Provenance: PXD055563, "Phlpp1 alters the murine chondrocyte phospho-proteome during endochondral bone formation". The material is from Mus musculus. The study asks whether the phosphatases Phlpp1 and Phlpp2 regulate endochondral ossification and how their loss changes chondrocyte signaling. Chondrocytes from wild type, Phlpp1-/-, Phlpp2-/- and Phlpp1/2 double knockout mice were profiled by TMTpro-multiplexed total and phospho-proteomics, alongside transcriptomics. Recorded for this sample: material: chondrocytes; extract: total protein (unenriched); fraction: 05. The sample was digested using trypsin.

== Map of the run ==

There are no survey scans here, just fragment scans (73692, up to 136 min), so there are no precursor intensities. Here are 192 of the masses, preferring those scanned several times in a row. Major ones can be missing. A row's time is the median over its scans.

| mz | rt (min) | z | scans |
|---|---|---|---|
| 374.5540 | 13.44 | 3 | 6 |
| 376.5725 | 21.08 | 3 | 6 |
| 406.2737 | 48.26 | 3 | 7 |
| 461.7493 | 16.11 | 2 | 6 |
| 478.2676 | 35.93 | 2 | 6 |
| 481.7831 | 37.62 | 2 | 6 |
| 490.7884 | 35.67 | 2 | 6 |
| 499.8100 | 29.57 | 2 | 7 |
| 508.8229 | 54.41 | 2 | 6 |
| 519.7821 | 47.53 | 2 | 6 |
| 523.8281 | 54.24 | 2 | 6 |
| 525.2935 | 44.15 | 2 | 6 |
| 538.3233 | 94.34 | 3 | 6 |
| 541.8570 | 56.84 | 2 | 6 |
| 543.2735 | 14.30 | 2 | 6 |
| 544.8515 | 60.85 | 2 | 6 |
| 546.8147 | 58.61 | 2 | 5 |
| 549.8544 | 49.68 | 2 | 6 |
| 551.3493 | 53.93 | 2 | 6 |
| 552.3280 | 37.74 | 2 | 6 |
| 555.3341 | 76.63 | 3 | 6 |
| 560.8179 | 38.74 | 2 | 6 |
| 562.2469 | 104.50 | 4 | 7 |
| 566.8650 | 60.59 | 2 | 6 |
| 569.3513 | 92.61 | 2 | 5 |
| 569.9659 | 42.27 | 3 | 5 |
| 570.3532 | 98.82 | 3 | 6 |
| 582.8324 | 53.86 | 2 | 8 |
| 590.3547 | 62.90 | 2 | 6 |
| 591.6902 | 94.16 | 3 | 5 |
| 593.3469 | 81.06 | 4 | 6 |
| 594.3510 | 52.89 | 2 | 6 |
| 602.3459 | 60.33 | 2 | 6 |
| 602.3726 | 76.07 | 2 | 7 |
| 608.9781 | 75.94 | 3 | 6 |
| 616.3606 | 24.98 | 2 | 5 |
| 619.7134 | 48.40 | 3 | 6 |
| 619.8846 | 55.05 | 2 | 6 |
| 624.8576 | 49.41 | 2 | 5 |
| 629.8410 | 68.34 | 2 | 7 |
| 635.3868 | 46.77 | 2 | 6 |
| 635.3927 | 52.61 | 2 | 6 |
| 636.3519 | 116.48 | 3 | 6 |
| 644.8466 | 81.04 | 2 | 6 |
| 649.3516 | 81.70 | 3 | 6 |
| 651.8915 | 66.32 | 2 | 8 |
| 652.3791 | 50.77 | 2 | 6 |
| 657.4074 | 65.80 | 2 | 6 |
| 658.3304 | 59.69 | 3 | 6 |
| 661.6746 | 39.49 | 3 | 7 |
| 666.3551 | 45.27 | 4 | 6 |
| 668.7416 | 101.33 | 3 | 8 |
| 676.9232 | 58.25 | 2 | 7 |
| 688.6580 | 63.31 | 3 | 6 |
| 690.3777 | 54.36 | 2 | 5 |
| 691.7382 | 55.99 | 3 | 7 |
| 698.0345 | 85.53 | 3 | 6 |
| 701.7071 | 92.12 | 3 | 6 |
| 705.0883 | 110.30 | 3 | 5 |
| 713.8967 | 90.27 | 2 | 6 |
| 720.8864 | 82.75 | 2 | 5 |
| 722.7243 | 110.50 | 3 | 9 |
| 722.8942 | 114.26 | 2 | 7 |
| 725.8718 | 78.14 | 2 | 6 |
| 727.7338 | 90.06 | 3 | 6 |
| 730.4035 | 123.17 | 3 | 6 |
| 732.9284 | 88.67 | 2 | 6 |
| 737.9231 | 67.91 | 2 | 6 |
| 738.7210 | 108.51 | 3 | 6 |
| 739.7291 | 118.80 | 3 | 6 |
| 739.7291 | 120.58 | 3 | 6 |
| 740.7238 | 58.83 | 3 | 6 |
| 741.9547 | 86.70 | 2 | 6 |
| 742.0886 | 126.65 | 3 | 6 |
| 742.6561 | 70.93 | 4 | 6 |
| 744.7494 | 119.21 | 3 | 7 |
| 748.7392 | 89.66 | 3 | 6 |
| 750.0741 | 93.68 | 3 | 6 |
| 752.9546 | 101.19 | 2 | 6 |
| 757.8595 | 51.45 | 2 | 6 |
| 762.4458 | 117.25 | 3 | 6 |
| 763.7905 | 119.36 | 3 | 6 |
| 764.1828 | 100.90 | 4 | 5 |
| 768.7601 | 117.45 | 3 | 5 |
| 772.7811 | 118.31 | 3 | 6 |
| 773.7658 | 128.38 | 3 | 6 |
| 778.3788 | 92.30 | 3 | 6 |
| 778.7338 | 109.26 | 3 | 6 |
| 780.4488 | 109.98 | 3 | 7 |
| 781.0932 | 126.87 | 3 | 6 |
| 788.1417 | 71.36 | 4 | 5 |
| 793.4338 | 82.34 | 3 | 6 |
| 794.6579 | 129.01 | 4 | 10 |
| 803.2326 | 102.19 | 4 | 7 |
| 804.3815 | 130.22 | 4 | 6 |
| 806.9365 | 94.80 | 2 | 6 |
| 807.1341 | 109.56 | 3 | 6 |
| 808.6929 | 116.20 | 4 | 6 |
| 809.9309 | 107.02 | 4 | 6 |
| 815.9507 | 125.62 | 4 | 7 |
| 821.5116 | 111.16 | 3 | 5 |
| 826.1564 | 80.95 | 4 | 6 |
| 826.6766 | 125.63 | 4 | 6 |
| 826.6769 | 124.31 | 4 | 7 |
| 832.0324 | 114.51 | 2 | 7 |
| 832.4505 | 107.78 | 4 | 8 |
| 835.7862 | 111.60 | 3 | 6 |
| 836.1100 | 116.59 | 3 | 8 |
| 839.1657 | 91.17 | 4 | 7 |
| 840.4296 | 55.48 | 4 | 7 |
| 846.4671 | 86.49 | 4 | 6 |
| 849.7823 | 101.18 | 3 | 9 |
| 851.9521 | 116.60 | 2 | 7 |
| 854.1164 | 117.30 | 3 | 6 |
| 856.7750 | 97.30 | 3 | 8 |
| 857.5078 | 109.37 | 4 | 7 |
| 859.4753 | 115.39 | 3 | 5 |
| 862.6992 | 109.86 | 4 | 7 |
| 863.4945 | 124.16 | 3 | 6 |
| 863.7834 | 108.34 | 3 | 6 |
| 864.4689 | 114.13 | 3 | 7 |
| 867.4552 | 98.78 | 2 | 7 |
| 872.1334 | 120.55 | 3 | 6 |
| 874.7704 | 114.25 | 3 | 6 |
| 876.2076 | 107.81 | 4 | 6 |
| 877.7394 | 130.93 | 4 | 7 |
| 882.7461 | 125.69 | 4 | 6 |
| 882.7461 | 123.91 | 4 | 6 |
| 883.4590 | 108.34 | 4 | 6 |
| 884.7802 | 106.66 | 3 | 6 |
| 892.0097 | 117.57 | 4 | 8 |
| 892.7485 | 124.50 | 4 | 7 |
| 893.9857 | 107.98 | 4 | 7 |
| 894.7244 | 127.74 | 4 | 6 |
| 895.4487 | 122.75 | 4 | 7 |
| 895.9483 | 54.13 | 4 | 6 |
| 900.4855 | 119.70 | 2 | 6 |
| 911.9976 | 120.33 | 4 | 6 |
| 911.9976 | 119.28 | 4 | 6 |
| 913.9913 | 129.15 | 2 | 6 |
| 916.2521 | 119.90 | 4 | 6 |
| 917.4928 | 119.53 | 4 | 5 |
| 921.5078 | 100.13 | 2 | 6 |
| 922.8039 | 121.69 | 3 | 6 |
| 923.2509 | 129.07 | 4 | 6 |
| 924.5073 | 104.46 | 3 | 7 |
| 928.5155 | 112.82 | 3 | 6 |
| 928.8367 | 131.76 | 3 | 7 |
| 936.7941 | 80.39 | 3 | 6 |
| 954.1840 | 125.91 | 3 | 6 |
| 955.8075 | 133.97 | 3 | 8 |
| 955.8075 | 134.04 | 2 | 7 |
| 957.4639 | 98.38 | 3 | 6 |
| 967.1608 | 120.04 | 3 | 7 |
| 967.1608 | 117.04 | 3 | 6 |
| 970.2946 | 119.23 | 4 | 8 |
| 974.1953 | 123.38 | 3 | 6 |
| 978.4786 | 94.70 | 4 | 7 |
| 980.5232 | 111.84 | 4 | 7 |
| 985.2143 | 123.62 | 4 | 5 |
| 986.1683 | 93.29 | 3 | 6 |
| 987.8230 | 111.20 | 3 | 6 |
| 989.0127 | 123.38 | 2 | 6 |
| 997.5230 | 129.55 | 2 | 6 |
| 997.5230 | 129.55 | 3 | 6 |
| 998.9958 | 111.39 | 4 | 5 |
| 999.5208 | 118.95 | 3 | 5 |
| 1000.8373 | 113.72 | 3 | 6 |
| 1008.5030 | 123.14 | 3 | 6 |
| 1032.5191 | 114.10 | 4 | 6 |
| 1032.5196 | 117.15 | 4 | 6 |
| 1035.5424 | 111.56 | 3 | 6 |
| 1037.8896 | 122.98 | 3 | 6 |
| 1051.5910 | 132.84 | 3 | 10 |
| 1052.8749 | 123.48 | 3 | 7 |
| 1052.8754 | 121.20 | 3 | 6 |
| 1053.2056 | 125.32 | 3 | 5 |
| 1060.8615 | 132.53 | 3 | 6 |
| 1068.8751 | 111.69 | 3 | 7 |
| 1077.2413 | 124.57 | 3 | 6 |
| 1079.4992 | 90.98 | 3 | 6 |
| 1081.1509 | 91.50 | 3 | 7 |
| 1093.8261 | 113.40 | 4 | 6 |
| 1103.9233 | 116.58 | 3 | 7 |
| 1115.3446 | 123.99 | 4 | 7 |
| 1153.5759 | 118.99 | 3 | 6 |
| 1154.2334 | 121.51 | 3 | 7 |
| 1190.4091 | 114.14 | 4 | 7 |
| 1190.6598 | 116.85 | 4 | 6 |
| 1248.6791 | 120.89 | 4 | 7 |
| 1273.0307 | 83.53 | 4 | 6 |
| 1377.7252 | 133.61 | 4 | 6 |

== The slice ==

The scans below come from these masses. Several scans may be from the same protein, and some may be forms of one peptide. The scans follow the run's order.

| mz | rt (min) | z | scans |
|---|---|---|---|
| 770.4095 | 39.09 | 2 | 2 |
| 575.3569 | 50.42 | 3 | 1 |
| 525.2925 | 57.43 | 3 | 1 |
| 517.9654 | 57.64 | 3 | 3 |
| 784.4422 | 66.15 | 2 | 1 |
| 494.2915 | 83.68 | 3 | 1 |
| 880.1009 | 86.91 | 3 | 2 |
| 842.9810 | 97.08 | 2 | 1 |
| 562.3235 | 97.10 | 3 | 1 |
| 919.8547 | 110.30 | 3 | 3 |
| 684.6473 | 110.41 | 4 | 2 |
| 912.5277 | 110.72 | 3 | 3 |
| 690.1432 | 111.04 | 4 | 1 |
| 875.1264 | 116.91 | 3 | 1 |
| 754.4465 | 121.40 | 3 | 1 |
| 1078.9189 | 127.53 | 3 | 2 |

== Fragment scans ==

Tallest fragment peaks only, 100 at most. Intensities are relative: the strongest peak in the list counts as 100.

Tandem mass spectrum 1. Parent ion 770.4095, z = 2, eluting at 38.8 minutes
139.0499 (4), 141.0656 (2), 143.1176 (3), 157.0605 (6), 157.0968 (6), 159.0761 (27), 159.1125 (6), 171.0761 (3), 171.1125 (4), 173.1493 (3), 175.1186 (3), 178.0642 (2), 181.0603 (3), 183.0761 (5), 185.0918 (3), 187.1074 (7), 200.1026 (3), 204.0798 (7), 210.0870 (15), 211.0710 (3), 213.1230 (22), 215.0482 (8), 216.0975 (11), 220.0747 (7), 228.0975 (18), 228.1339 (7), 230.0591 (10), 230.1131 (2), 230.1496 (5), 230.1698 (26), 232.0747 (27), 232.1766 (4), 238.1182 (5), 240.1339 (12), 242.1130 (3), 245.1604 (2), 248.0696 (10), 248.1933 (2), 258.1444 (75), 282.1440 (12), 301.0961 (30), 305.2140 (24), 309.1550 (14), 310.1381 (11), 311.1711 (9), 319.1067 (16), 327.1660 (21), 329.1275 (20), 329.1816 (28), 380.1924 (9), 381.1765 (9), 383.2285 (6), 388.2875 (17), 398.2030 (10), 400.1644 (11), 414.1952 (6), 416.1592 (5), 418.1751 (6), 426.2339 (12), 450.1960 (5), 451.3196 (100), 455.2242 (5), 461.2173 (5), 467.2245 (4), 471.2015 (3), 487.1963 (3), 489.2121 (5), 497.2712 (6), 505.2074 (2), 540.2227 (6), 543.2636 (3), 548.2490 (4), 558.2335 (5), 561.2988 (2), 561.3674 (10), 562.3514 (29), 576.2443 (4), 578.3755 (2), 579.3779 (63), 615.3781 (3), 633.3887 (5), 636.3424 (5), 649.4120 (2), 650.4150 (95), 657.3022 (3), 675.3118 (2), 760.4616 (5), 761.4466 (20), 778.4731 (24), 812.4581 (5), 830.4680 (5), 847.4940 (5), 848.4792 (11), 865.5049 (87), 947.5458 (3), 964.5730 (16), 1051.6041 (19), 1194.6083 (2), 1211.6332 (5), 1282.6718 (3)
Matched peaks: 451.3196: y1, 650.4150: y3, 865.5049: y5, 258.1444: b3, 579.3779: y2, 301.0961: internal AC(+57.02)S-H2O, 562.3514: y2-NH3, 329.1816: b4, 159.0761: b2, 232.0747: internal AC(+57.02), 778.4731: y4, 305.2140: cleaved tag, 761.4466: y4-NH3, 1051.6041: y7, 964.5730: y6, 319.1067: internal AC(+57.02)S, 240.1339: b3-H2O, 216.0975: internal SQ, 848.4792: y5-NH3, 248.0696: internal C(+57.02)S, 561.3674: y2-H2O, 230.0591: internal C(+57.02)S-H2O, 311.1711: b4-H2O, 187.1074: internal SV, 228.1339: internal GVA, 204.0798: internal AC(+57.02)-CO, 220.0747: internal C(+57.02)S-CO, 159.1125: internal SV-CO, 157.0968: internal GV, 418.1751: internal VAC(+57.02)S, 1211.6332: y8, 230.1496: a3, 760.4616: y4-H2O, 558.2335: b6-H2O, 489.2121: b5, 847.4940: y5-H2O, 633.3887: y3-NH3, 461.2173: a5, 171.1125: internal VA, 548.2490: a6, 576.2443: b6, 657.3022: b7-H2O, 471.2015: b5-H2O, 200.1026: internal QA, 947.5458: y6-NH3, 1282.6718: y9, 143.1176: internal VA-CO, 675.3118: b7, 1194.6083: y8-NH3, 141.0656: b2-H2O
Peptide: TGVAC(+57.02)SVSQAQK(+304.21) - 99%
Source protein: Large ribosomal subunit protein uL6 (Rpl9, P51410)

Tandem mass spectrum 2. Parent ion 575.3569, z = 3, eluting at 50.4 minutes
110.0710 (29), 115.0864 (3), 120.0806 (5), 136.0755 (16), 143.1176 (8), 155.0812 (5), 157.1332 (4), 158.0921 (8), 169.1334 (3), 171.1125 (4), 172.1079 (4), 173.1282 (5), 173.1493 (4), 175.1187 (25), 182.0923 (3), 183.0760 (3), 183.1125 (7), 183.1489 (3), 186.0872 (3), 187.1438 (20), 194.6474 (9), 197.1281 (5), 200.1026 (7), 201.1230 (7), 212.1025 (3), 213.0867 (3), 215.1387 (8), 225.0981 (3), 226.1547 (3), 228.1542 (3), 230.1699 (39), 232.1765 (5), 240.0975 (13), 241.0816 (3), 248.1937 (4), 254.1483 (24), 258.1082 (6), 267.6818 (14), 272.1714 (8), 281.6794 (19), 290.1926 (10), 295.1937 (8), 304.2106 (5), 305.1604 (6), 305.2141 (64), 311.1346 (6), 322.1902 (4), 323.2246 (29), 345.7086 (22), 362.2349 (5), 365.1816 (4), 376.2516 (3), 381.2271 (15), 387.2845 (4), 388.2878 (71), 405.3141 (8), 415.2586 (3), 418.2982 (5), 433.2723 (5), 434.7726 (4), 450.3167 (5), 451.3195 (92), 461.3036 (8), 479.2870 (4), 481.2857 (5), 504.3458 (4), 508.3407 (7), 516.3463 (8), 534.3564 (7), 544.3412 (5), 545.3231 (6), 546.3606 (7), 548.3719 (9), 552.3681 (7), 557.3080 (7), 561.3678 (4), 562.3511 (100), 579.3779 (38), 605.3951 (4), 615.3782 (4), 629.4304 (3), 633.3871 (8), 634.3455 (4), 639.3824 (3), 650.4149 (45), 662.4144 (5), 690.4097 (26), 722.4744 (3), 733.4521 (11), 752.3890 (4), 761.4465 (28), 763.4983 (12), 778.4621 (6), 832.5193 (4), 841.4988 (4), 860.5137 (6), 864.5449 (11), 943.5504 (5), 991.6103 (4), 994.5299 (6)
Matched peaks: 562.3511: b2, 451.3195: y1, 305.2141: cleaved tag, 650.4149: y3, 579.3779: y2, 761.4465: b4, 690.4097: b3, 345.7086: b3 2+, 187.1438: internal TL-CO, 281.6794: b2 2+, 381.2271: b4 2+, 240.0975: internal EQ-H2O, 763.4983: y4, 864.5449: y5, 733.4521: a4, 290.1926: y2 2+, 405.3141: a1, 143.1176: internal AV-CO, 633.3871: y3-NH3, 215.1387: internal TL, 534.3564: a2, 201.1230: internal VT, 183.1125: internal VT-H2O, 200.1026: internal QA, 258.1082: internal EQ, 860.5137: b5, 545.3231: b2-NH3, 662.4144: a3, 943.5504: b6-H2O, 481.2857: b6 2+, 197.1281: internal TL-H2O, 544.3412: b2-H2O, 173.1282: internal VT-CO, 561.3678: y2-H2O, 172.1079: internal QA-CO, 171.1125: internal AV, 832.5193: a5
Peptide: K(+304.21)EQAVTLAQK(+304.21) - 90%; (+304.21)-KEQAVTLAQK(+304.21) - 5%
Source protein: Succinate--CoA ligase [ADP-forming] subunit beta, mitochondrial (Sucla2, Q9Z2I9)

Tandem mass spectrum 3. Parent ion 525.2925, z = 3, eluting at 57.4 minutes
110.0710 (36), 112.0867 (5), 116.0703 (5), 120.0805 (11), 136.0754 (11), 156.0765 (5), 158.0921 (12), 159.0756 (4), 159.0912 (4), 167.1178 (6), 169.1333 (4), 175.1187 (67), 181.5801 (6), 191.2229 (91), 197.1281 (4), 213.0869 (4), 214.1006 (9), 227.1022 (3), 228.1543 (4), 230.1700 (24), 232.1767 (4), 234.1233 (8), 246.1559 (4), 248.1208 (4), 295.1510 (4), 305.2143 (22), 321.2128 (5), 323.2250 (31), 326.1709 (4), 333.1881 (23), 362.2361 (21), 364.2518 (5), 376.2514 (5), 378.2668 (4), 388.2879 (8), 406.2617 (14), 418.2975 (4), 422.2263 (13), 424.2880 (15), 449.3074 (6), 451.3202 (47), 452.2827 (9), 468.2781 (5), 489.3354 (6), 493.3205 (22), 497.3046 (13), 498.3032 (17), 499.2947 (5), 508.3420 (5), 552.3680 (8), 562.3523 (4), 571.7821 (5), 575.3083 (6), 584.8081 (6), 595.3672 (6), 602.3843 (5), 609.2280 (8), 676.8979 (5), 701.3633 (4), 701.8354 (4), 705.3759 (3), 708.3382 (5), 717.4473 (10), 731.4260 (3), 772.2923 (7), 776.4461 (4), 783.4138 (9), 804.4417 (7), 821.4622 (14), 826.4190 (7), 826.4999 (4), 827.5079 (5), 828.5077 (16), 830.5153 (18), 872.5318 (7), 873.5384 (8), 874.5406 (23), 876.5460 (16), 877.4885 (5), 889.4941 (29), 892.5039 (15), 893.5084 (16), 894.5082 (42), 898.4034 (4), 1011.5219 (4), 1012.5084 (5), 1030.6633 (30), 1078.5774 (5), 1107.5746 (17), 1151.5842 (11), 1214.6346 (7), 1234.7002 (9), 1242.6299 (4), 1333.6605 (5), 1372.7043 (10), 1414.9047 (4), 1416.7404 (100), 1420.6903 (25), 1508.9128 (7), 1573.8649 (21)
Matched peaks: 175.1187: y1, 110.0710: immonium H, 305.2143: cleaved tag, 1573.8649: precursor, 406.2617: b1, 422.2263: y7 2+, 158.0921: y1-NH3, 1151.5842: y10-NH3, 826.4190: y7-NH3, 595.3672: y5, 584.8081: y10 2+, 1078.5774: b7, 602.3843: b3, 112.0867: immonium R-NH3, 295.1510: y2-NH3, 378.2668: a1, 731.4260: b4
Peptide: (+304.21)-TPVEPEVAIHR and a sodium ion in place of a proton (+21.982 Da), position not fixed by the fragments - 90%
Source protein: Small ribosomal subunit protein uS10 (Rps20, P60867)

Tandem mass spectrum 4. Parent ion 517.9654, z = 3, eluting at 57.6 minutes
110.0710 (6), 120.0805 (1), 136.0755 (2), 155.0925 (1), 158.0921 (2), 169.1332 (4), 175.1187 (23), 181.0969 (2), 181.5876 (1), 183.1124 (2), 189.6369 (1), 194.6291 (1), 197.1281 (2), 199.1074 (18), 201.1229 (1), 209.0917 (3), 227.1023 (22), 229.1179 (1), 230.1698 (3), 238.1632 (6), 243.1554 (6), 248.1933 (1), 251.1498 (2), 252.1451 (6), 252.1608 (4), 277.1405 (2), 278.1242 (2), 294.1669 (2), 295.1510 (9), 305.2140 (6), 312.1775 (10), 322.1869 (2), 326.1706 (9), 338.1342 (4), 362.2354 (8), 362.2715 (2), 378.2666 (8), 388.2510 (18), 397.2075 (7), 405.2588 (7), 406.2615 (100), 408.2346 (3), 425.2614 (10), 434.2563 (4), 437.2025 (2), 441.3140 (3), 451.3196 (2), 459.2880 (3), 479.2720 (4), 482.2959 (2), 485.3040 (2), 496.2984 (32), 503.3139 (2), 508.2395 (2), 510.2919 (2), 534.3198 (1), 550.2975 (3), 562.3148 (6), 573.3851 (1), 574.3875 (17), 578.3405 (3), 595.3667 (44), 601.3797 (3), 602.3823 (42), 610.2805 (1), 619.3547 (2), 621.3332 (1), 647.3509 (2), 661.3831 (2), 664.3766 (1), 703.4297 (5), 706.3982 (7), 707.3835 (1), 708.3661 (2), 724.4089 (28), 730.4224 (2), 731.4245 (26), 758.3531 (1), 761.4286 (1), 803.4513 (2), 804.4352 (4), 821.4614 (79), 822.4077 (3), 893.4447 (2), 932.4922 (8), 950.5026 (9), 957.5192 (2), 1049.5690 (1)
Compared with scan 3, this peptide measures about 21.98 Da lighter. Shared peaks include scan 3's b1, b3, b4, y1 and y5.
Matched peaks: 406.2615: b1, 821.4614: y7, 595.3667: y5, 602.3823: b3, 496.2984: y4, 724.4089: y6, 731.4245: b4, 175.1187: y1, 227.1023: internal EP, 199.1074: internal EP-CO, 574.3875: a3, 425.2614: y3, 312.1775: y2, 950.5026: y8, 295.1510: y2-NH3, 326.1706: internal PVE, 932.4922: y8-H2O, 378.2666: a1, 706.3982: y6-H2O, 397.2075: internal PEVA, 110.0710: immonium H, 305.2140: cleaved tag, 703.4297: a4, 804.4352: y7-NH3, 479.2720: y4-NH3, 169.1332: internal PV-CO, 408.2346: y3-NH3, 578.3405: y5-NH3, 209.0917: internal EP-H2O, 647.3509: internal PEVAIH, 197.1281: internal PV, 957.5192: b6, 158.0921: y1-NH3, 294.1669: y2-H2O, 510.2919: internal PEVAI, 803.4513: y7-H2O, 322.1869: internal AIH, 503.3139: b2, 485.3040: b2-H2O, 251.1498: internal IH, 229.1179: internal VE, 707.3835: y6-NH3, 1049.5690: y9, 201.1229: internal VE-CO
Peptide: (+304.21)-TPVEPEVAIHR - 99%
Source protein: Small ribosomal subunit protein uS10 (Rps20, P60867)

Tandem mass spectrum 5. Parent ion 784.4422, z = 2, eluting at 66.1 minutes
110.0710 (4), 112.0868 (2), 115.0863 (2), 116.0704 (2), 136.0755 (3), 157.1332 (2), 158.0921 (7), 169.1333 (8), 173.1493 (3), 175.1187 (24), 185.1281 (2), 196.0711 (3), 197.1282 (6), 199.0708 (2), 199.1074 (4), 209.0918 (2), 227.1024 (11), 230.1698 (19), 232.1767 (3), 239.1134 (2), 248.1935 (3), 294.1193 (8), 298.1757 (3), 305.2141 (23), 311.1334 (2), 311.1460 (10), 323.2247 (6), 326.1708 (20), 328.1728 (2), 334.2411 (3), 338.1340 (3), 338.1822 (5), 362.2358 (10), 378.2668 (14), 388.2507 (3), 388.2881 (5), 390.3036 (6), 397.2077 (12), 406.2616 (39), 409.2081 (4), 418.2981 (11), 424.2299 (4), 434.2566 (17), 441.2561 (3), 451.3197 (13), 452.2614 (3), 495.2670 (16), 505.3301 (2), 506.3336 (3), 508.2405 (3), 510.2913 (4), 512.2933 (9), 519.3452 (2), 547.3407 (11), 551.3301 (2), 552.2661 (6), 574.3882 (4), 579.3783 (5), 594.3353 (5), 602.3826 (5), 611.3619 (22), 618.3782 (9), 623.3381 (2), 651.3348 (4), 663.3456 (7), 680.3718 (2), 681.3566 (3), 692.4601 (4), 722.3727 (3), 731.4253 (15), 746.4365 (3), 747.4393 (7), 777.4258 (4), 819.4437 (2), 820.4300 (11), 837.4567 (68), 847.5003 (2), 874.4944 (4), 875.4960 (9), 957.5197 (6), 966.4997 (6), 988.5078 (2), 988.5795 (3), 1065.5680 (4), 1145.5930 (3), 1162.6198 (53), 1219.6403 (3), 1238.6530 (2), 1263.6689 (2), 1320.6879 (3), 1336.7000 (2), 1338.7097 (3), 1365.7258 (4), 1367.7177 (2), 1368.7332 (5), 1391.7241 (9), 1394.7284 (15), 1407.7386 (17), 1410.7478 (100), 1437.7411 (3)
Relative to scan 4, this peptide measures about 16.00 Da heavier. Shared peaks include that scan's b1, b3, b4, b6 and y1. Moved by the same mass: scan 4's y2 to 328.1728, y3 to 441.2561, y4 to 512.2933, y5 to 611.3619, y7 to 837.4567.
Matched peaks: 837.4567: y7, 1162.6198: y10, 406.2616: b1, 175.1187: y1, 305.2141: cleaved tag, 611.3619: y5, 326.1708: internal PVE, 495.2670: y4-NH3, 731.4253: b4, 378.2668: a1, 397.2077: internal PEVA, 820.4300: y7-NH3, 311.1460: y2-NH3, 512.2933: y4, 158.0921: y1-NH3, 663.3456: internal PEVAIH(+15.99), 552.2661: internal PVEPE, 966.4997: y8, 957.5197: b6, 602.3826: b3, 338.1822: internal AIH(+15.99), 594.3353: y5-NH3, 510.2913: internal PEVAI, 1065.5680: y9, 574.3882: a3, 110.0710: immonium H, 424.2299: y3-NH3, 651.3348: internal PVEPEV, 441.2561: y3, 1145.5930: y10-NH3, 328.1728: y2, 112.0868: immonium R-NH3, 819.4437: y7-H2O
Peptide: (+304.21)-TPVEPEVAIH(+15.99)R - 90%
Source protein: Small ribosomal subunit protein uS10 (Rps20, P60867)

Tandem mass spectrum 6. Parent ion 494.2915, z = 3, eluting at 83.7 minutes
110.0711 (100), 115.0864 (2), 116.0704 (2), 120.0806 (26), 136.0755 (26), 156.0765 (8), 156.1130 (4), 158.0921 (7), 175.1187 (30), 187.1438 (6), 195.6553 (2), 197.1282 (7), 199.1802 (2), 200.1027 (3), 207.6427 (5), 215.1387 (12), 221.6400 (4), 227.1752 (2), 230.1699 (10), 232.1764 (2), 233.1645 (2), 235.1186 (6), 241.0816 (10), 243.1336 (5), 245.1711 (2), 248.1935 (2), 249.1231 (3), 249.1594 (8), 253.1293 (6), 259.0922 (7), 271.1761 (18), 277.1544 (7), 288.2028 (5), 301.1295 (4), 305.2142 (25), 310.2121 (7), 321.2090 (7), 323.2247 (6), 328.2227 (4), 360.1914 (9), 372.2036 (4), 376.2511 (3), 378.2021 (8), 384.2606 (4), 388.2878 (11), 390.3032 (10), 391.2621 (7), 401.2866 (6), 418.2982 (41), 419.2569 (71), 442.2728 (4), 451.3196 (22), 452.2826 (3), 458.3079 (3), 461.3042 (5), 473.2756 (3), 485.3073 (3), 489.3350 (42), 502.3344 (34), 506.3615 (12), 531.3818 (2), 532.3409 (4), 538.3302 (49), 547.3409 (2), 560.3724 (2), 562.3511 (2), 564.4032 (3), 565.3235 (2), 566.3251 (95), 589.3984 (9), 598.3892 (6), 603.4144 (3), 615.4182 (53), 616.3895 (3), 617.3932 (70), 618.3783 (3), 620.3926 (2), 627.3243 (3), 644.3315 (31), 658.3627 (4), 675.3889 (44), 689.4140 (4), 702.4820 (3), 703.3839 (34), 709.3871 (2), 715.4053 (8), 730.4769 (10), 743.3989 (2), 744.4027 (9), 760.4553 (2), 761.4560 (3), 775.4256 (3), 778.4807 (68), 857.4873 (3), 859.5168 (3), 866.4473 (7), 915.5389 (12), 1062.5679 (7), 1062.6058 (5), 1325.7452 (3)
Matched peaks: 110.0711: immonium H, 566.3251: b2, 419.2569: b1, 778.4807: y6, 615.4182: y5, 538.3302: a2, 675.3889: a3, 703.3839: b3, 502.3344: y4, 175.1187: y1, 136.0755: immonium Y, 120.0806: immonium F, 305.2142: cleaved tag, 271.1761: y2-NH3, 215.1387: internal IT, 915.5389: y7, 360.1914: internal YIT-H2O, 249.1594: internal YI-CO, 378.2021: internal YIT, 197.1282: internal IT-H2O, 277.1544: internal YI, 391.2621: a1, 1062.5679: b6-H2O, 866.4473: b4, 158.0921: y1-NH3, 310.2121: internal ITI-H2O, 187.1438: internal IT-CO, 401.2866: y3, 598.3892: y5-NH3, 1062.6058: y8, 288.2028: y2, 384.2606: y3-NH3, 301.1295: internal HY, 328.2227: internal ITI, 485.3073: y4-NH3, 761.4560: y6-NH3, 199.1802: internal IL-CO, 227.1752: internal IL
Peptide: (+304.21)-NFHYITILR - 99%
Source protein: Heparan-sulfate 6-O-sulfotransferase 2 (Hs6st2, Q80UW0)

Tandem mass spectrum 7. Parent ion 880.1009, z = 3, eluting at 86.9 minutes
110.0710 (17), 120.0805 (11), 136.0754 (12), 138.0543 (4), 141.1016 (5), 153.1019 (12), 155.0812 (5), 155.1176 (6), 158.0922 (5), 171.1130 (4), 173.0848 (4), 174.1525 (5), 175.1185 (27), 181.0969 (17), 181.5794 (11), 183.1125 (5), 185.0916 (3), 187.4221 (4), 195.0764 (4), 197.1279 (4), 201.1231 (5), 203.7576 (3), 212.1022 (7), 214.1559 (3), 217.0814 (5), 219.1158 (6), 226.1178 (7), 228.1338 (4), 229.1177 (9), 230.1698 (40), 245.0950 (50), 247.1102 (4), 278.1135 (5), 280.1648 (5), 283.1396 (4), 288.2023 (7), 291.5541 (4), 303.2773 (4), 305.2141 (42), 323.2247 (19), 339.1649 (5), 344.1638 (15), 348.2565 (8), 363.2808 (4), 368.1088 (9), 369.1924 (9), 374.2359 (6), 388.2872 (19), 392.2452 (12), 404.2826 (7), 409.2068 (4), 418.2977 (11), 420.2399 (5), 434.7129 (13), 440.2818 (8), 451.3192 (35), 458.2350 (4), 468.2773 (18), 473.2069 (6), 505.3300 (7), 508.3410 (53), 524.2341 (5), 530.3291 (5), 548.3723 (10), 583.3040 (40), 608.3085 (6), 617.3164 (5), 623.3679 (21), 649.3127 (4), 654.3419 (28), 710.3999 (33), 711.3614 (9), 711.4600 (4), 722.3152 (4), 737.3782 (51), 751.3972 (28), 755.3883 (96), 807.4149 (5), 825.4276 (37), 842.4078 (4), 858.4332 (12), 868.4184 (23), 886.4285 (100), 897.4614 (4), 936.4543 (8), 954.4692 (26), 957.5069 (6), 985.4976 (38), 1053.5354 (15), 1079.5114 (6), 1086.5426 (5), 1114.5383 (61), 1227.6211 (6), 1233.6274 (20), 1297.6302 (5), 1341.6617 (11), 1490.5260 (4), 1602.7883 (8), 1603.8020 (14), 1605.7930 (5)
Matched peaks: 886.4285: b5, 755.3883: b4, 1114.5383: b7, 508.3410: y2, 737.3782: b4-H2O, 245.0950: internal PM(+15.99), 305.2141: cleaved tag, 583.3040: b2, 985.4976: b6, 825.4276: y5, 451.3192: y1, 710.3999: y4, 654.3419: b3, 954.4692: y6, 868.4184: b5-H2O, 623.3679: y3, 1233.6274: y9-CH4SO, 468.2773: b1, 1053.5354: y7, 344.1638: internal PM(+15.99)V, 858.4332: a5, 136.0754: immonium Y, 1341.6617: b9, 229.1177: internal VE, 440.2818: a1, 936.4543: y6-H2O, 212.1022: internal NP, 219.1158: internal M(+15.99)V-CO, 1227.6211: b8, 473.2069: internal PM(+15.99)VE, 957.5069: a6, 201.1231: internal VE-CO, 617.3164: y9-CH4SO 2+, 1086.5426: a7, 1297.6302: y9, 807.4149: y5-H2O, 649.3127: y9 2+, 228.1338: internal IN, 247.1102: internal M(+15.99)V
Peptide: (+304.21)-YDATMVEINPM(+15.99)VEDSDGK(+304.21) - 99%
Source protein: Succinate--CoA ligase [ADP-forming] subunit beta, mitochondrial (Sucla2, Q9Z2I9)

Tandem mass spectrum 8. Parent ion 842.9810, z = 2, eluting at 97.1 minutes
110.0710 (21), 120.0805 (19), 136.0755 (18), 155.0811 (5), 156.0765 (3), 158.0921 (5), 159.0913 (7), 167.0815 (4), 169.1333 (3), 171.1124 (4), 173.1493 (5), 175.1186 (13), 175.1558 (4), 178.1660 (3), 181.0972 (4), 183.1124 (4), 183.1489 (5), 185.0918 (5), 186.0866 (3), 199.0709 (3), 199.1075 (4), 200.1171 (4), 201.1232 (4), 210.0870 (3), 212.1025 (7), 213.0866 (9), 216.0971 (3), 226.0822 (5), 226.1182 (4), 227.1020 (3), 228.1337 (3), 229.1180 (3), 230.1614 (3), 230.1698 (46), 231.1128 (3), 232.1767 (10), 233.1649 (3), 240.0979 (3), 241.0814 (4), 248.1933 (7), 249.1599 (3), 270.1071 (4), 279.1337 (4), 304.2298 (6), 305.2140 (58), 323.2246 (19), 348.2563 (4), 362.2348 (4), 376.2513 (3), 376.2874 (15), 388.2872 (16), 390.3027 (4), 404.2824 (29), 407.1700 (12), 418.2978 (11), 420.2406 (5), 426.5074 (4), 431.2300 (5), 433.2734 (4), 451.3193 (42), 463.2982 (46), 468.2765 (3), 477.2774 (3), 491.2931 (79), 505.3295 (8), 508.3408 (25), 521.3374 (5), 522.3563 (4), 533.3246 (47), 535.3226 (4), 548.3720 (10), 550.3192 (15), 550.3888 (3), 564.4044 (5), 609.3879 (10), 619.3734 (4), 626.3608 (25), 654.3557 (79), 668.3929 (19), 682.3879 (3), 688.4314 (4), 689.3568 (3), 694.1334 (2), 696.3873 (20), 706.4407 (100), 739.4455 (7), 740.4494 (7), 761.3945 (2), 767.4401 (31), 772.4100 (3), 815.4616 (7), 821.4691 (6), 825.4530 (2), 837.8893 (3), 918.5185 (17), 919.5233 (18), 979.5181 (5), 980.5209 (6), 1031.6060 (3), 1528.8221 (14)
Matched peaks: 706.4407: y4, 491.2931: b1, 654.3557: b2, 305.2140: cleaved tag, 463.2982: a1, 451.3193: y1, 767.4401: b3, 626.3608: a2, 508.3408: y2, 136.0755: immonium Y, 919.5233: y6 M+1, 918.5185: y6, 609.3879: y3, 213.0866: internal PD, 159.0913: immonium W, 739.4455: a3, 821.4691: y5, 979.5181: b5, 185.0918: internal PD-CO, 199.1075: internal PT, 171.1124: internal PT-CO, 181.0972: internal PT-H2O, 688.4314: y4-H2O, 1031.6060: y7
Peptide: (+304.21)-WYIPDPTGK(+304.21) - 99%
Source protein: Glycosyltransferase 8 domain-containing protein 1 (Glt8d1, Q6NSU3)

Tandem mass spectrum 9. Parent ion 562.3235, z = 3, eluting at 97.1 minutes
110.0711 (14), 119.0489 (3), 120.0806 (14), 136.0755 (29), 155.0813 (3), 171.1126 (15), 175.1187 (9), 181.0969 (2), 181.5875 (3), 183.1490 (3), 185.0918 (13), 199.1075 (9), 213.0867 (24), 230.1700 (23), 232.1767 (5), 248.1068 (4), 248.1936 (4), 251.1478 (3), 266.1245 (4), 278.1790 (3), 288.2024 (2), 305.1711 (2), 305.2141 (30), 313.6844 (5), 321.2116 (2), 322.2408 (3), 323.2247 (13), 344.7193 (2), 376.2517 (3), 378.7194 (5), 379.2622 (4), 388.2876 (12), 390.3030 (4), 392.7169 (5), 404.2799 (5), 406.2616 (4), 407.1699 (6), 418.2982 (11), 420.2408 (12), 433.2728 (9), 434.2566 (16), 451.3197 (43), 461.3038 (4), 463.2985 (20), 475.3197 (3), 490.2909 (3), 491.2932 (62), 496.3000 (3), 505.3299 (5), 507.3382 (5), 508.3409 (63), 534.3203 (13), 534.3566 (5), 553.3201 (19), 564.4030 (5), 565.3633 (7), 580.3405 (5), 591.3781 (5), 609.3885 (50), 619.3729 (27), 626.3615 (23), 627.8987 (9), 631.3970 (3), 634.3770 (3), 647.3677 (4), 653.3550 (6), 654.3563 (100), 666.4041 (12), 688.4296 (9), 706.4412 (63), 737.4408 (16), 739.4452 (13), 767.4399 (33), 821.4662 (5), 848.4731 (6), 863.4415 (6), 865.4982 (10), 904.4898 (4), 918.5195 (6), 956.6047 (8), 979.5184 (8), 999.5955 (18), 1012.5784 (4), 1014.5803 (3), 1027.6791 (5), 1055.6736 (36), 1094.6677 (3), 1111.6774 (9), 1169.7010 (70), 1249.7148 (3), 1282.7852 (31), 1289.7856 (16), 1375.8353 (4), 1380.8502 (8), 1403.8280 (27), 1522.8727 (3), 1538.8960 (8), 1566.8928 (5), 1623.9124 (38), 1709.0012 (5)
The same neutral mass as scan 8, in a different charge state and at about the same time. Recurring here: that scan's b3, b5, y1, y2, y3, y4, y5 and y6.
Matched peaks: 654.3563: b2, 706.4412: y4, 508.3409: y2, 491.2932: b1, 609.3885: y3, 451.3197: y1, 767.4399: b3, 305.2141: cleaved tag, 136.0755: immonium Y, 213.0867: internal PD, 626.3615: a2, 463.2985: a1, 171.1126: internal PT-CO, 185.0918: internal PD-CO, 739.4452: a3, 688.4296: y4-H2O, 199.1075: internal PT, 979.5184: b5, 918.5195: y6, 821.4662: y5, 591.3781: y3-H2O, 1014.5803: y7-NH3, 344.7193: y4-H2O 2+, 181.0969: internal PT-H2O
Peptide: (+304.21)-WYIPDPTGK(+304.21) - 99%
Source protein: Glycosyltransferase 8 domain-containing protein 1 (Glt8d1, Q6NSU3)

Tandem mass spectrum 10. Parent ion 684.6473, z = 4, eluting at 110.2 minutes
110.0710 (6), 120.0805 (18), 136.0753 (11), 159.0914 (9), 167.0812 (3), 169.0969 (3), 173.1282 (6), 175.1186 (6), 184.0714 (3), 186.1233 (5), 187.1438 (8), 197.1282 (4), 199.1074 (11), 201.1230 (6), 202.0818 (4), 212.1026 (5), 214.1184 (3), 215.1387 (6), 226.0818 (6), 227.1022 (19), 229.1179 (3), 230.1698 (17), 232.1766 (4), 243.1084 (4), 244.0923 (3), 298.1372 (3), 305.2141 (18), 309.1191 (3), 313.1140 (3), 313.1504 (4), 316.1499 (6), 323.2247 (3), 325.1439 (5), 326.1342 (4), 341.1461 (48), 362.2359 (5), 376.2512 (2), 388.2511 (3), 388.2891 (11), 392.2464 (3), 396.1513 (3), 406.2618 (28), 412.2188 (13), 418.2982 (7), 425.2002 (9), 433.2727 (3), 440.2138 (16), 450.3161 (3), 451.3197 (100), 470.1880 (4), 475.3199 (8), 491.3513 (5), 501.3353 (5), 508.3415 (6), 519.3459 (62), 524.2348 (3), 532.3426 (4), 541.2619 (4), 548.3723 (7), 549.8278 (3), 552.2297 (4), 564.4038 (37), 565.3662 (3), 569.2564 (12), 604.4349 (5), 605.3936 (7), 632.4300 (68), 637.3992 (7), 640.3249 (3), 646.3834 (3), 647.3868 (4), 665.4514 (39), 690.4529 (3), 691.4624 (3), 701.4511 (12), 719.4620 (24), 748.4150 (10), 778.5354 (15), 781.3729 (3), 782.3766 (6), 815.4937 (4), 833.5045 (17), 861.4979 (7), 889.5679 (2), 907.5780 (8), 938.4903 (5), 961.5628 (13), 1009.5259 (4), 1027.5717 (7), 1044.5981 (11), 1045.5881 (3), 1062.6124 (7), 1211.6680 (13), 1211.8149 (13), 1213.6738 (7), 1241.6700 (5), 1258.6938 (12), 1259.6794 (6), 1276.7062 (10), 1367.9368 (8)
Matched peaks: 451.3197: y1, 632.4300: b3, 519.3459: b2, 341.1461: internal PEN, 665.4514: y3, 564.4038: y2, 406.2618: b1, 719.4620: b4, 227.1022: internal PE, 305.2141: cleaved tag, 833.5045: b5, 440.2138: internal PENV, 778.5354: y4, 961.5628: b6, 1258.6938: b9-H2O, 569.2564: internal PENVE, 701.4511: b4-H2O, 1044.5981: b7-H2O, 199.1074: internal PE-CO, 1276.7062: b9, 187.1438: internal IT-CO, 907.5780: y5, 1062.6124: b7, 201.1230: internal LS, 1259.6794: b9-NH3, 215.1387: internal IT, 173.1282: internal LS-CO, 316.1499: internal TVD, 226.0818: internal EN-H2O, 491.3513: a2, 501.3353: b2-H2O, 604.4349: a3, 186.1233: internal NV-CO, 202.0818: internal SN, 197.1282: internal IT-H2O, 815.4937: b5-H2O, 243.1084: internal NQ, 244.0923: internal EN, 1045.5881: b7-NH3, 229.1179: internal DI, 298.1372: internal TVD-H2O, 214.1184: internal NV, 691.4624: a4, 184.0714: internal SN-H2O, 889.5679: y5-H2O
Peptide: (+304.21)-TILSNQTVDIPENVEITLK(+304.21) - 99%
Source protein: Large ribosomal subunit protein uL6 (Rpl9, P51410)

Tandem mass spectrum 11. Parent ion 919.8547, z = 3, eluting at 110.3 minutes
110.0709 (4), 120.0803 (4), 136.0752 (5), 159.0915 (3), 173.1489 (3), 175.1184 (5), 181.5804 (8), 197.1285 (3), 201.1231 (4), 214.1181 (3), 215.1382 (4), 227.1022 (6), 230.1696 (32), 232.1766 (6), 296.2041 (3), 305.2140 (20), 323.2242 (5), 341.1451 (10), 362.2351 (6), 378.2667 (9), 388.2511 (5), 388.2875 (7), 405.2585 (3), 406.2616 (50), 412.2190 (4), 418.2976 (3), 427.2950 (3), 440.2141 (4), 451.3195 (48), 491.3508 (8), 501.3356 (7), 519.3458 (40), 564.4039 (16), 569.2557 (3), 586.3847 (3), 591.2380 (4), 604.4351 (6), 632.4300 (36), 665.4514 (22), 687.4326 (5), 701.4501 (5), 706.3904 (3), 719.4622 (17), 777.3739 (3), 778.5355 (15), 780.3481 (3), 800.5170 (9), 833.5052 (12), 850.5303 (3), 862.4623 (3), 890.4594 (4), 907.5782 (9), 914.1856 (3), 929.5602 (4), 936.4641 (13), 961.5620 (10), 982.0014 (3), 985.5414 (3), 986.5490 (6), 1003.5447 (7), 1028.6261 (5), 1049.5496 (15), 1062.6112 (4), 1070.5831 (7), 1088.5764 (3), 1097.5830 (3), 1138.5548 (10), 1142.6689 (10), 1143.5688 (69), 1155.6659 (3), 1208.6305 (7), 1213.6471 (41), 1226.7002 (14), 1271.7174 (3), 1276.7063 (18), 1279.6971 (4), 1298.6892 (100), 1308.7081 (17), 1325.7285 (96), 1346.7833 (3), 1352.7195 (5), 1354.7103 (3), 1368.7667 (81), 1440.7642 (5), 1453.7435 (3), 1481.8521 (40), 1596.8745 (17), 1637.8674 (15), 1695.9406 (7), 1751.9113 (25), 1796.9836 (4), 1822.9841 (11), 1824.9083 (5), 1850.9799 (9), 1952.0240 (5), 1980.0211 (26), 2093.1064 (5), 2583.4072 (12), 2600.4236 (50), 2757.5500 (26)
Compared with scan 10, this peptide measures about 21.98 Da heavier. Recurring here: that scan's b6, b7, b9, y1, y2, y3, y4 and y5.
Matched peaks: 1368.7667: y9, 406.2616: b1, 451.3195: y1, 519.3458: b2, 1481.8521: y10, 632.4300: b3, 1980.0211: b15, 2757.5500: precursor, 1751.9113: b13, 665.4514: y3, 305.2140: cleaved tag, 1276.7063: b9, 719.4622: b4, 1596.8745: y11, 564.4039: y2, 778.5355: y4, 1637.8674: b12, 833.5052: b5, 1822.9841: a14, 961.5620: b6, 378.2667: a1, 907.5782: y5, 1850.9799: b14, 491.3508: a2, 1695.9406: y12, 501.3356: b2-H2O, 604.4351: a3, 2093.1064: b16, 1952.0240: a15, 701.4501: b4-H2O, 215.1382: internal IT, 1062.6112: b7, 1796.9836: y13, 201.1231: internal LS, 591.2380: internal PE(+21.98)NVE, 1271.7174: y8, 914.1856: precursor-NH3 3+, 197.1285: internal IT-H2O, 214.1181: internal NV
Peptide: (+304.21)-TILSNQTVDIPENVEITLK(+304.21) + a sodium ion in place of a proton (+21.982 Da) (site open) - 90%
Source protein: Large ribosomal subunit protein uL6 (Rpl9, P51410)

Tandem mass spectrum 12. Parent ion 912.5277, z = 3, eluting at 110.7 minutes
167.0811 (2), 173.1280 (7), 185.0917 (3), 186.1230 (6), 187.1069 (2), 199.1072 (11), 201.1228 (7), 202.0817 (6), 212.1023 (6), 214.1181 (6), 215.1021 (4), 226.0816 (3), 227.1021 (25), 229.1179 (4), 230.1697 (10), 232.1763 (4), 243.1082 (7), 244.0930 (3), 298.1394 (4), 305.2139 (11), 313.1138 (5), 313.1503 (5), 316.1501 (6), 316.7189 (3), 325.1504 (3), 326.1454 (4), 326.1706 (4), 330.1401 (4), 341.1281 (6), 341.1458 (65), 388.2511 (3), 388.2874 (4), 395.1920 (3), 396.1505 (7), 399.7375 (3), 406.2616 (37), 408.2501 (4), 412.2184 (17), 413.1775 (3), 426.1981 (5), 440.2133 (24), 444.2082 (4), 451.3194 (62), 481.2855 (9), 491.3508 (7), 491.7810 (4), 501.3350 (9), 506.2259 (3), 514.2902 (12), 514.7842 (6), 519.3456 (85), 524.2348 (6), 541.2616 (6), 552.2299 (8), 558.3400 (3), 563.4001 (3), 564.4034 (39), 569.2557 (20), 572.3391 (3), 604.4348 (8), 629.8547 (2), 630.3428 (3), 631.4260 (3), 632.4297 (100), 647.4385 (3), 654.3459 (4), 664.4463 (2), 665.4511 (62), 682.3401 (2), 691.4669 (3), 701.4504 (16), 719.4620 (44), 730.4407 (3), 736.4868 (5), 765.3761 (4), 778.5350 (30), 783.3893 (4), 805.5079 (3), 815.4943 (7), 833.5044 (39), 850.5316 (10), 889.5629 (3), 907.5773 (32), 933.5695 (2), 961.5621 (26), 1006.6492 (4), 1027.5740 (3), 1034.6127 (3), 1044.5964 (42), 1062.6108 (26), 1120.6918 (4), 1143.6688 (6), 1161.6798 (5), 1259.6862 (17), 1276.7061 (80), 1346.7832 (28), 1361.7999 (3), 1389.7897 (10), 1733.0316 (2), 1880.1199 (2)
The same neutral mass as scan 10, at another charge. Shared peaks include that scan's b6, b7, b9, y1, y2, y3, y4 and y5.
Matched peaks: 632.4297: b3, 519.3456: b2, 1276.7061: b9, 341.1458: internal PEN, 665.4511: y3, 451.3194: y1, 719.4620: b4, 1044.5964: b7-H2O, 564.4034: y2, 833.5044: b5, 406.2616: b1, 907.5773: y5, 778.5350: y4, 1346.7832: y9, 1062.6108: b7, 961.5621: b6, 227.1021: internal PE, 440.2133: internal PENV, 569.2557: internal PENVE, 1259.6862: b9-NH3, 701.4504: b4-H2O, 199.1072: internal PE-CO, 305.2139: cleaved tag, 1389.7897: b10, 501.3350: b2-H2O, 604.4348: a3, 201.1228: internal LS, 491.3508: a2, 243.1082: internal NQ, 173.1280: internal LS-CO, 815.4943: b5-H2O, 214.1181: internal NV, 202.0817: internal SN, 1143.6688: b8-H2O, 186.1230: internal NV-CO, 316.1501: internal TVD, 1161.6798: b8, 330.1401: internal SNQ, 326.1706: internal DIP, 1120.6918: y7, 298.1394: internal TVD-H2O, 1006.6492: y6, 229.1179: internal DI, 444.2082: internal QTVD, 215.1021: internal VD, 1361.7999: a10, 244.0930: internal EN, 889.5629: y5-H2O, 1034.6127: a7, 805.5079: a5, 730.4407: y10 2+, 647.4385: y3-H2O, 226.0816: internal EN-H2O, 691.4669: a4, 682.3401: internal PENVEI, 933.5695: a6, 187.1069: internal VD-CO
Peptide: (+304.21)-TILSNQTVDIPENVEITLK(+304.21) - 99%
Source protein: Large ribosomal subunit protein uL6 (Rpl9, P51410)

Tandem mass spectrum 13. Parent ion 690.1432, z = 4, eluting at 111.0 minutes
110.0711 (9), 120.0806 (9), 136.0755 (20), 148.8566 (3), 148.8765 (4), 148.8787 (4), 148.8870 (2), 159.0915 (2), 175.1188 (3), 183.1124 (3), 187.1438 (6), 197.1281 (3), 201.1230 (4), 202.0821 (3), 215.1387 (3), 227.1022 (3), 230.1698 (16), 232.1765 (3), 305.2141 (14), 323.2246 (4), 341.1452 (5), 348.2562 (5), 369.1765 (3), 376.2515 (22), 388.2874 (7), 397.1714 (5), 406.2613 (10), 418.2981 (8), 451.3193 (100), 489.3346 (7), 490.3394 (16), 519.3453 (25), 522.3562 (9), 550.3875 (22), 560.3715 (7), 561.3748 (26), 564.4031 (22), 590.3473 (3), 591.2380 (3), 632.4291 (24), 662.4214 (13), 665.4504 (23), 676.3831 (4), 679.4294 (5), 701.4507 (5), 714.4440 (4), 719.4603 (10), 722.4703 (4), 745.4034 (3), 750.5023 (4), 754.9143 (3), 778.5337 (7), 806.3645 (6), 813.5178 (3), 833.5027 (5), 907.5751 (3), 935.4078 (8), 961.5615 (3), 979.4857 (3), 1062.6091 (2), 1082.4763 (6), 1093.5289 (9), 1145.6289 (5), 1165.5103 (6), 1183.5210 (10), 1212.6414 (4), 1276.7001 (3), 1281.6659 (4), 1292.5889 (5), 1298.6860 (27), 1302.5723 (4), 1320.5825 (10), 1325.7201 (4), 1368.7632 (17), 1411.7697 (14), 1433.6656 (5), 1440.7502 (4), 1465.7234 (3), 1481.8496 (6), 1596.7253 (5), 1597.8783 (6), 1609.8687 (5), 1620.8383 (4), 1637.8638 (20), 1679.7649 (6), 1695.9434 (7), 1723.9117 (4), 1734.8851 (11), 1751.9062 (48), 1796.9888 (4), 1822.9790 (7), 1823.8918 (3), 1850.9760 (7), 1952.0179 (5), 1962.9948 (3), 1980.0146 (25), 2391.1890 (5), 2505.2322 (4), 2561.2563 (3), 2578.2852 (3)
The same neutral mass as scan 11, in a different charge state. A modification may sit on another residue here, which would move the fragments between the two sites. Shared peaks include that scan's b15, y1, y2, y3, y4, y5, y12 and y13.
Matched peaks: 451.3193: y1, 1751.9062: b13, 1298.6860: b9, 519.3453: b2, 1980.0146: b15, 632.4291: b3, 665.4504: y3, 564.4031: y2, 1637.8638: b12, 1411.7697: b10, 305.2141: cleaved tag, 1734.8851: b13-NH3, 406.2613: b1, 719.4603: b4, 1822.9790: a14, 1850.9760: b14, 778.5337: y4, 1695.9434: y12, 187.1438: internal IT-CO, 701.4507: b4-H2O, 341.1452: internal PEN, 1952.0179: a15, 833.5027: b5, 1609.8687: a12, 1723.9117: a13, 1281.6659: b9-NH3, 1620.8383: b12-NH3, 1796.9888: y13, 201.1230: internal LS, 1962.9948: b15-NH3, 183.1124: internal LS-H2O, 215.1387: internal IT, 227.1022: internal PE, 907.5751: y5, 961.5615: b6, 197.1281: internal IT-H2O, 202.0821: internal SN, 1062.6091: b7
Peptide: (+304.21)-TILSNQTVDIPENVEITLK(+304.21) + a sodium ion in place of a proton (+21.982 Da) (site open) - 90%
Source protein: Large ribosomal subunit protein uL6 (Rpl9, P51410)

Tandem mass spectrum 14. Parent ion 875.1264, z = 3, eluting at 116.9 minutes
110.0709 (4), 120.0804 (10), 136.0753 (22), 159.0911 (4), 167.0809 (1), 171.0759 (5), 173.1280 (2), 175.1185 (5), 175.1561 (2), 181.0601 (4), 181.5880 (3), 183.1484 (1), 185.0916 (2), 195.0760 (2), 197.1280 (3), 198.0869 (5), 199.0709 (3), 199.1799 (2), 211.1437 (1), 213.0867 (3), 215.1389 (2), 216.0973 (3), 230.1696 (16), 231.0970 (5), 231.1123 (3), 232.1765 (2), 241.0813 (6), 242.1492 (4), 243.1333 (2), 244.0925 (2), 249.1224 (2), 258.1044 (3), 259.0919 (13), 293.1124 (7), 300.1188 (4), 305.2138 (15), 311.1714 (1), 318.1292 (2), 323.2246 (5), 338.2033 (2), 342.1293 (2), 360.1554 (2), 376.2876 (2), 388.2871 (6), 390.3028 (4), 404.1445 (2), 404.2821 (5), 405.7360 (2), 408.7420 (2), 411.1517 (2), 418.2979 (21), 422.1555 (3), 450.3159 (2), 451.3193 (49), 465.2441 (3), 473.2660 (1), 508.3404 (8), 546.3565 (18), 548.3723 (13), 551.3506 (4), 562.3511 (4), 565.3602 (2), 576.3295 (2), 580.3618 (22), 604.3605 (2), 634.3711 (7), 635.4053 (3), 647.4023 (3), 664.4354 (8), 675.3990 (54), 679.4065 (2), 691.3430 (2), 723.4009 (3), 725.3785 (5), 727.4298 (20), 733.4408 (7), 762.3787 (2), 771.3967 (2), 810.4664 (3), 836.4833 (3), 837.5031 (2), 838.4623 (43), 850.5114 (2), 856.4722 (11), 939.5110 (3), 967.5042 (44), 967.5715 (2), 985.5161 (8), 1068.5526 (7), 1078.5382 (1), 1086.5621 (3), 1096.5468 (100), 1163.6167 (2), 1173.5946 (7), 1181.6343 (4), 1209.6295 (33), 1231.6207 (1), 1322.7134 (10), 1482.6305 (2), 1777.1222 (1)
Matched peaks: 1096.5468: b6, 675.3990: b3, 451.3193: y1, 967.5042: b5, 838.4623: b4, 1209.6295: b7, 580.3618: y2, 136.0753: immonium Y, 418.2979: b1, 727.4298: y3, 546.3565: b2, 305.2138: cleaved tag, 259.0919: internal EE, 856.4722: y4, 1322.7134: b8, 120.0804: immonium F, 985.5161: y5, 293.1124: internal EY, 1068.5526: y6-H2O, 1173.5946: y7, 241.0813: internal EE-H2O, 231.0970: internal TE, 198.0869: internal QS-H2O, 242.1492: internal IQ, 300.1188: internal STE-H2O, 390.3028: a1, 562.3511: y2-H2O, 1181.6343: a7, 810.4664: a4, 1086.5621: y6, 216.0973: internal QS, 939.5110: a5, 422.1555: internal EYE, 213.0867: internal TE-H2O, 647.4023: a3, 215.1389: internal EI-CO, 404.1445: internal EYE-H2O, 243.1333: internal EI, 318.1292: internal STE, 1078.5382: b6-H2O
Peptide: (+304.21)-LQEYEEIIQSTEEFEK(+304.21) - 99%
Source protein: Centromere/kinetochore protein zw10 homolog (Zw10, O54692)
Likely co-fragmented peptide: (+304.21)-DGVFLYFEDNAGVIVNNK(+304.21), 3+, precursor 874.81. Ions: 565.3602: y2, 576.3295: b3, 679.4065: y3, 723.4009: b4, 836.4833: b5

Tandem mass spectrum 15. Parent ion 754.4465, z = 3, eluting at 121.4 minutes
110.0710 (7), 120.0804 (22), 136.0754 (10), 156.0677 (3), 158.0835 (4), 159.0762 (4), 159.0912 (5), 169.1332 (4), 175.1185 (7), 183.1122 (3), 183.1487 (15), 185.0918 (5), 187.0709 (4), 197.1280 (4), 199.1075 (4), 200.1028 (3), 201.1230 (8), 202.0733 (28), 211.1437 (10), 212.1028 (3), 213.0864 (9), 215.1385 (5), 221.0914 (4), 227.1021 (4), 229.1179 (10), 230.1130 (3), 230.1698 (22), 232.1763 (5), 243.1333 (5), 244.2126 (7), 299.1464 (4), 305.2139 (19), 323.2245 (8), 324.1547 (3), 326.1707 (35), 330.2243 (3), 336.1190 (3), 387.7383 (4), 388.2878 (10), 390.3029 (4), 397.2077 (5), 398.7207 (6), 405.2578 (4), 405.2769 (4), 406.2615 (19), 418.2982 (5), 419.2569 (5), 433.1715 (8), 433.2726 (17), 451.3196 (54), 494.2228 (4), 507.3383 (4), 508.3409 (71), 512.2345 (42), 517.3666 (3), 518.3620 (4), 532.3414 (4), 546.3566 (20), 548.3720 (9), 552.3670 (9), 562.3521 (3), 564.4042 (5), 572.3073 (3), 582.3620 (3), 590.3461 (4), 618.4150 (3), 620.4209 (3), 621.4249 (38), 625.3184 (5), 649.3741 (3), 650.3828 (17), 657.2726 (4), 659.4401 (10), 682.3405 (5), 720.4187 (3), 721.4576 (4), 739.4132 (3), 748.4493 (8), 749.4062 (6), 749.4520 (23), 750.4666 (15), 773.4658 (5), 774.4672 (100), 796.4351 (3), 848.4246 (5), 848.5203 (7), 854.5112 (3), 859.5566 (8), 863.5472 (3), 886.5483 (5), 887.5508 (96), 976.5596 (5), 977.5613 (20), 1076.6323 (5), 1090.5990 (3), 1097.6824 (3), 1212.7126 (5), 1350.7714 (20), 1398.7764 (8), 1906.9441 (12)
Matched peaks: 774.4672: b4, 887.5508: b5, 508.3409: y2, 451.3196: y1, 512.2345: internal PLDAD, 621.4249: y3, 326.1707: internal DLP, 546.3566: b2, 305.2139: cleaved tag, 433.2726: b1, 750.4666: y4, 183.1487: internal LP-CO, 659.4401: b3, 211.1437: internal LP, 229.1179: internal LD, 859.5566: a5, 748.4493: precursor-H2O 3+, 1398.7764: b10, 201.1230: internal LD-CO, 397.2077: internal PLDA, 215.1385: internal LE-CO, 1212.7126: b8, 625.3184: internal PLDADL, 243.1333: internal LE, 405.2769: a1, 159.0762: internal DA-CO, 187.0709: internal DA, 518.3620: a2, 863.5472: y5, 1097.6824: b7
Peptide: (+304.21)-QLLDLPLDADLEIGK(+304.21) - 99%
Source protein: Centromere/kinetochore protein zw10 homolog (Zw10, O54692)

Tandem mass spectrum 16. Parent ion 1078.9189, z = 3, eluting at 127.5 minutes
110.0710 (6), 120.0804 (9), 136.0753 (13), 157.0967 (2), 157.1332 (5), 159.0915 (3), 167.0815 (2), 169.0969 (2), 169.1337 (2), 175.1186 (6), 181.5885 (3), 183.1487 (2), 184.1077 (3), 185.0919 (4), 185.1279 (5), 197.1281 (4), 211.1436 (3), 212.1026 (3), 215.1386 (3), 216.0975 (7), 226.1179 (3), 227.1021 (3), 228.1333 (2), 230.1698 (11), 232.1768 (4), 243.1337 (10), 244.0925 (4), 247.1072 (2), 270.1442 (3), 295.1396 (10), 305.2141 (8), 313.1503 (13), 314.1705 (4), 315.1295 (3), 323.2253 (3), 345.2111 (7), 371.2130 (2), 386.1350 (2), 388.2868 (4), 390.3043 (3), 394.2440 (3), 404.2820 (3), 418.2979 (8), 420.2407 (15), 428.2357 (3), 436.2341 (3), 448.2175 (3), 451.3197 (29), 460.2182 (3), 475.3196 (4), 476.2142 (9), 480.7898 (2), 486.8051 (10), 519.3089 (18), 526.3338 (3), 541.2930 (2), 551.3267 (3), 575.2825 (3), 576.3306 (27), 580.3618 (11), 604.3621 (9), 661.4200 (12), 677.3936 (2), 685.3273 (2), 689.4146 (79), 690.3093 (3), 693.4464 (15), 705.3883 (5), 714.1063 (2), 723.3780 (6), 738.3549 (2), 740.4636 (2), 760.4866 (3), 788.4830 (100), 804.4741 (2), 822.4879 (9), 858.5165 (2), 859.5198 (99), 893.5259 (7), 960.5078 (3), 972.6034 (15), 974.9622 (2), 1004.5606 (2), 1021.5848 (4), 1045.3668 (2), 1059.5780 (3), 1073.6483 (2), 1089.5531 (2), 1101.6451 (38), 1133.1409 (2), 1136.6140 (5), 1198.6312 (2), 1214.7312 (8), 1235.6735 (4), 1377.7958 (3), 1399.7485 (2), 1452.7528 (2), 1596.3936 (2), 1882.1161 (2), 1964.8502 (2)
Matched peaks: 788.4830: b5, 859.5198: b6, 689.4146: b4, 1101.6451: b8, 451.3197: y1, 576.3306: b3, 519.3089: b2, 693.4464: y3, 420.2407: b1, 972.6034: b7, 136.0753: immonium Y, 313.1503: internal PSQ, 661.4200: a4, 580.3618: y2, 243.1337: internal LE, 295.1396: internal PSQ-H2O, 822.4879: y4, 476.2142: internal PSQY, 120.0804: immonium F, 1214.7312: b9, 305.2141: cleaved tag, 216.0975: internal SQ, 893.5259: y5, 185.1279: internal AL, 157.1332: internal AL-CO, 1136.6140: y7, 1021.5848: y6, 314.1705: internal ALE, 1235.6735: y8, 185.0919: internal PS, 244.0925: internal DQ, 215.1386: internal LE-CO, 315.1295: internal DQA, 760.4866: a5, 575.2825: internal PSQYV, 1377.7958: b10, 690.3093: internal PSQYVD, 460.2182: internal FPSQ, 1399.7485: y22-NH3 2+, 1004.5606: y6-NH3, 1073.6483: a8, 157.0967: internal VG, 804.4741: y4-H2O, 167.0815: internal PS-H2O
Peptide: (+304.21)-DVGIVALEIYFPSQYVDQAELEK(+304.21) - 99%
Source protein: Hydroxymethylglutaryl-CoA synthase, cytoplasmic (Hmgcs1, Q8JZK9)

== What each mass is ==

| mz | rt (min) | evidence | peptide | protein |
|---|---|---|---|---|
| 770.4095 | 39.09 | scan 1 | TGVAC(+57.02)SVSQAQK(+304.21) | Rpl9 |
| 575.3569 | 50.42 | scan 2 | K(+304.21)EQAVTLAQK(+304.21) (site uncertain) | Sucla2 |
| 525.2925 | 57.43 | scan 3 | (+304.21)-TPVEPEVAIHR plus a sodium ion in place of a proton (+21.982 Da), site not determined | Rps20 |
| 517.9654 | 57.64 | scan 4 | (+304.21)-TPVEPEVAIHR | Rps20 |
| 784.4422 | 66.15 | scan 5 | (+304.21)-TPVEPEVAIH(+15.99)R | Rps20 |
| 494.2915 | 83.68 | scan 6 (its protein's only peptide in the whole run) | (+304.21)-NFHYITILR | Hs6st2 (rests on one peptide) |
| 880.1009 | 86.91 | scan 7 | (+304.21)-YDATMVEINPM(+15.99)VEDSDGK(+304.21) | Sucla2 |
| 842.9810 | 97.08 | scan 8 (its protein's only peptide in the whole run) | (+304.21)-WYIPDPTGK(+304.21) | Glt8d1 (rests on one peptide) |
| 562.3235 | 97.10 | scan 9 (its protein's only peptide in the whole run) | (+304.21)-WYIPDPTGK(+304.21) | Glt8d1 (rests on one peptide) |
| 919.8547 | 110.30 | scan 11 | (+304.21)-TILSNQTVDIPENVEITLK(+304.21) plus a sodium ion in place of a proton (+21.982 Da), site not determined | Rpl9 |
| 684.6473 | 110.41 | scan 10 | (+304.21)-TILSNQTVDIPENVEITLK(+304.21) | Rpl9 |
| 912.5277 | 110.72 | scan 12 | (+304.21)-TILSNQTVDIPENVEITLK(+304.21) | Rpl9 |
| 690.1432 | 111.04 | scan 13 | (+304.21)-TILSNQTVDIPENVEITLK(+304.21) and a sodium ion in place of a proton (+21.982 Da), position not fixed by the fragments | Rpl9 |
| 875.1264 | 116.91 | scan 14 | (+304.21)-LQEYEEIIQSTEEFEK(+304.21) | Zw10 |
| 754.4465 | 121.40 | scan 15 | (+304.21)-QLLDLPLDADLEIGK(+304.21) | Zw10 |
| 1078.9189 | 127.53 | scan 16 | (+304.21)-DVGIVALEIYFPSQYVDQAELEK(+304.21) | Hmgcs1 |

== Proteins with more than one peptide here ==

- Scans 1, 10, 11, 12 and 13: 2 peptides of Large ribosomal subunit protein uL6 (Rpl9, P51410). These scans cover residues 3-21 and 130-141 of its 192 residues.
- Scans 2 and 7: 2 peptides of Succinate--CoA ligase [ADP-forming] subunit beta, mitochondrial (Sucla2, Q9Z2I9). These scans cover residues 216-225 and 250-267 of its 463 residues.
- Scans 14 and 15: 2 peptides of Centromere/kinetochore protein zw10 homolog (Zw10, O54692). These scans cover residues 306-320 and 358-373 of its 779 residues.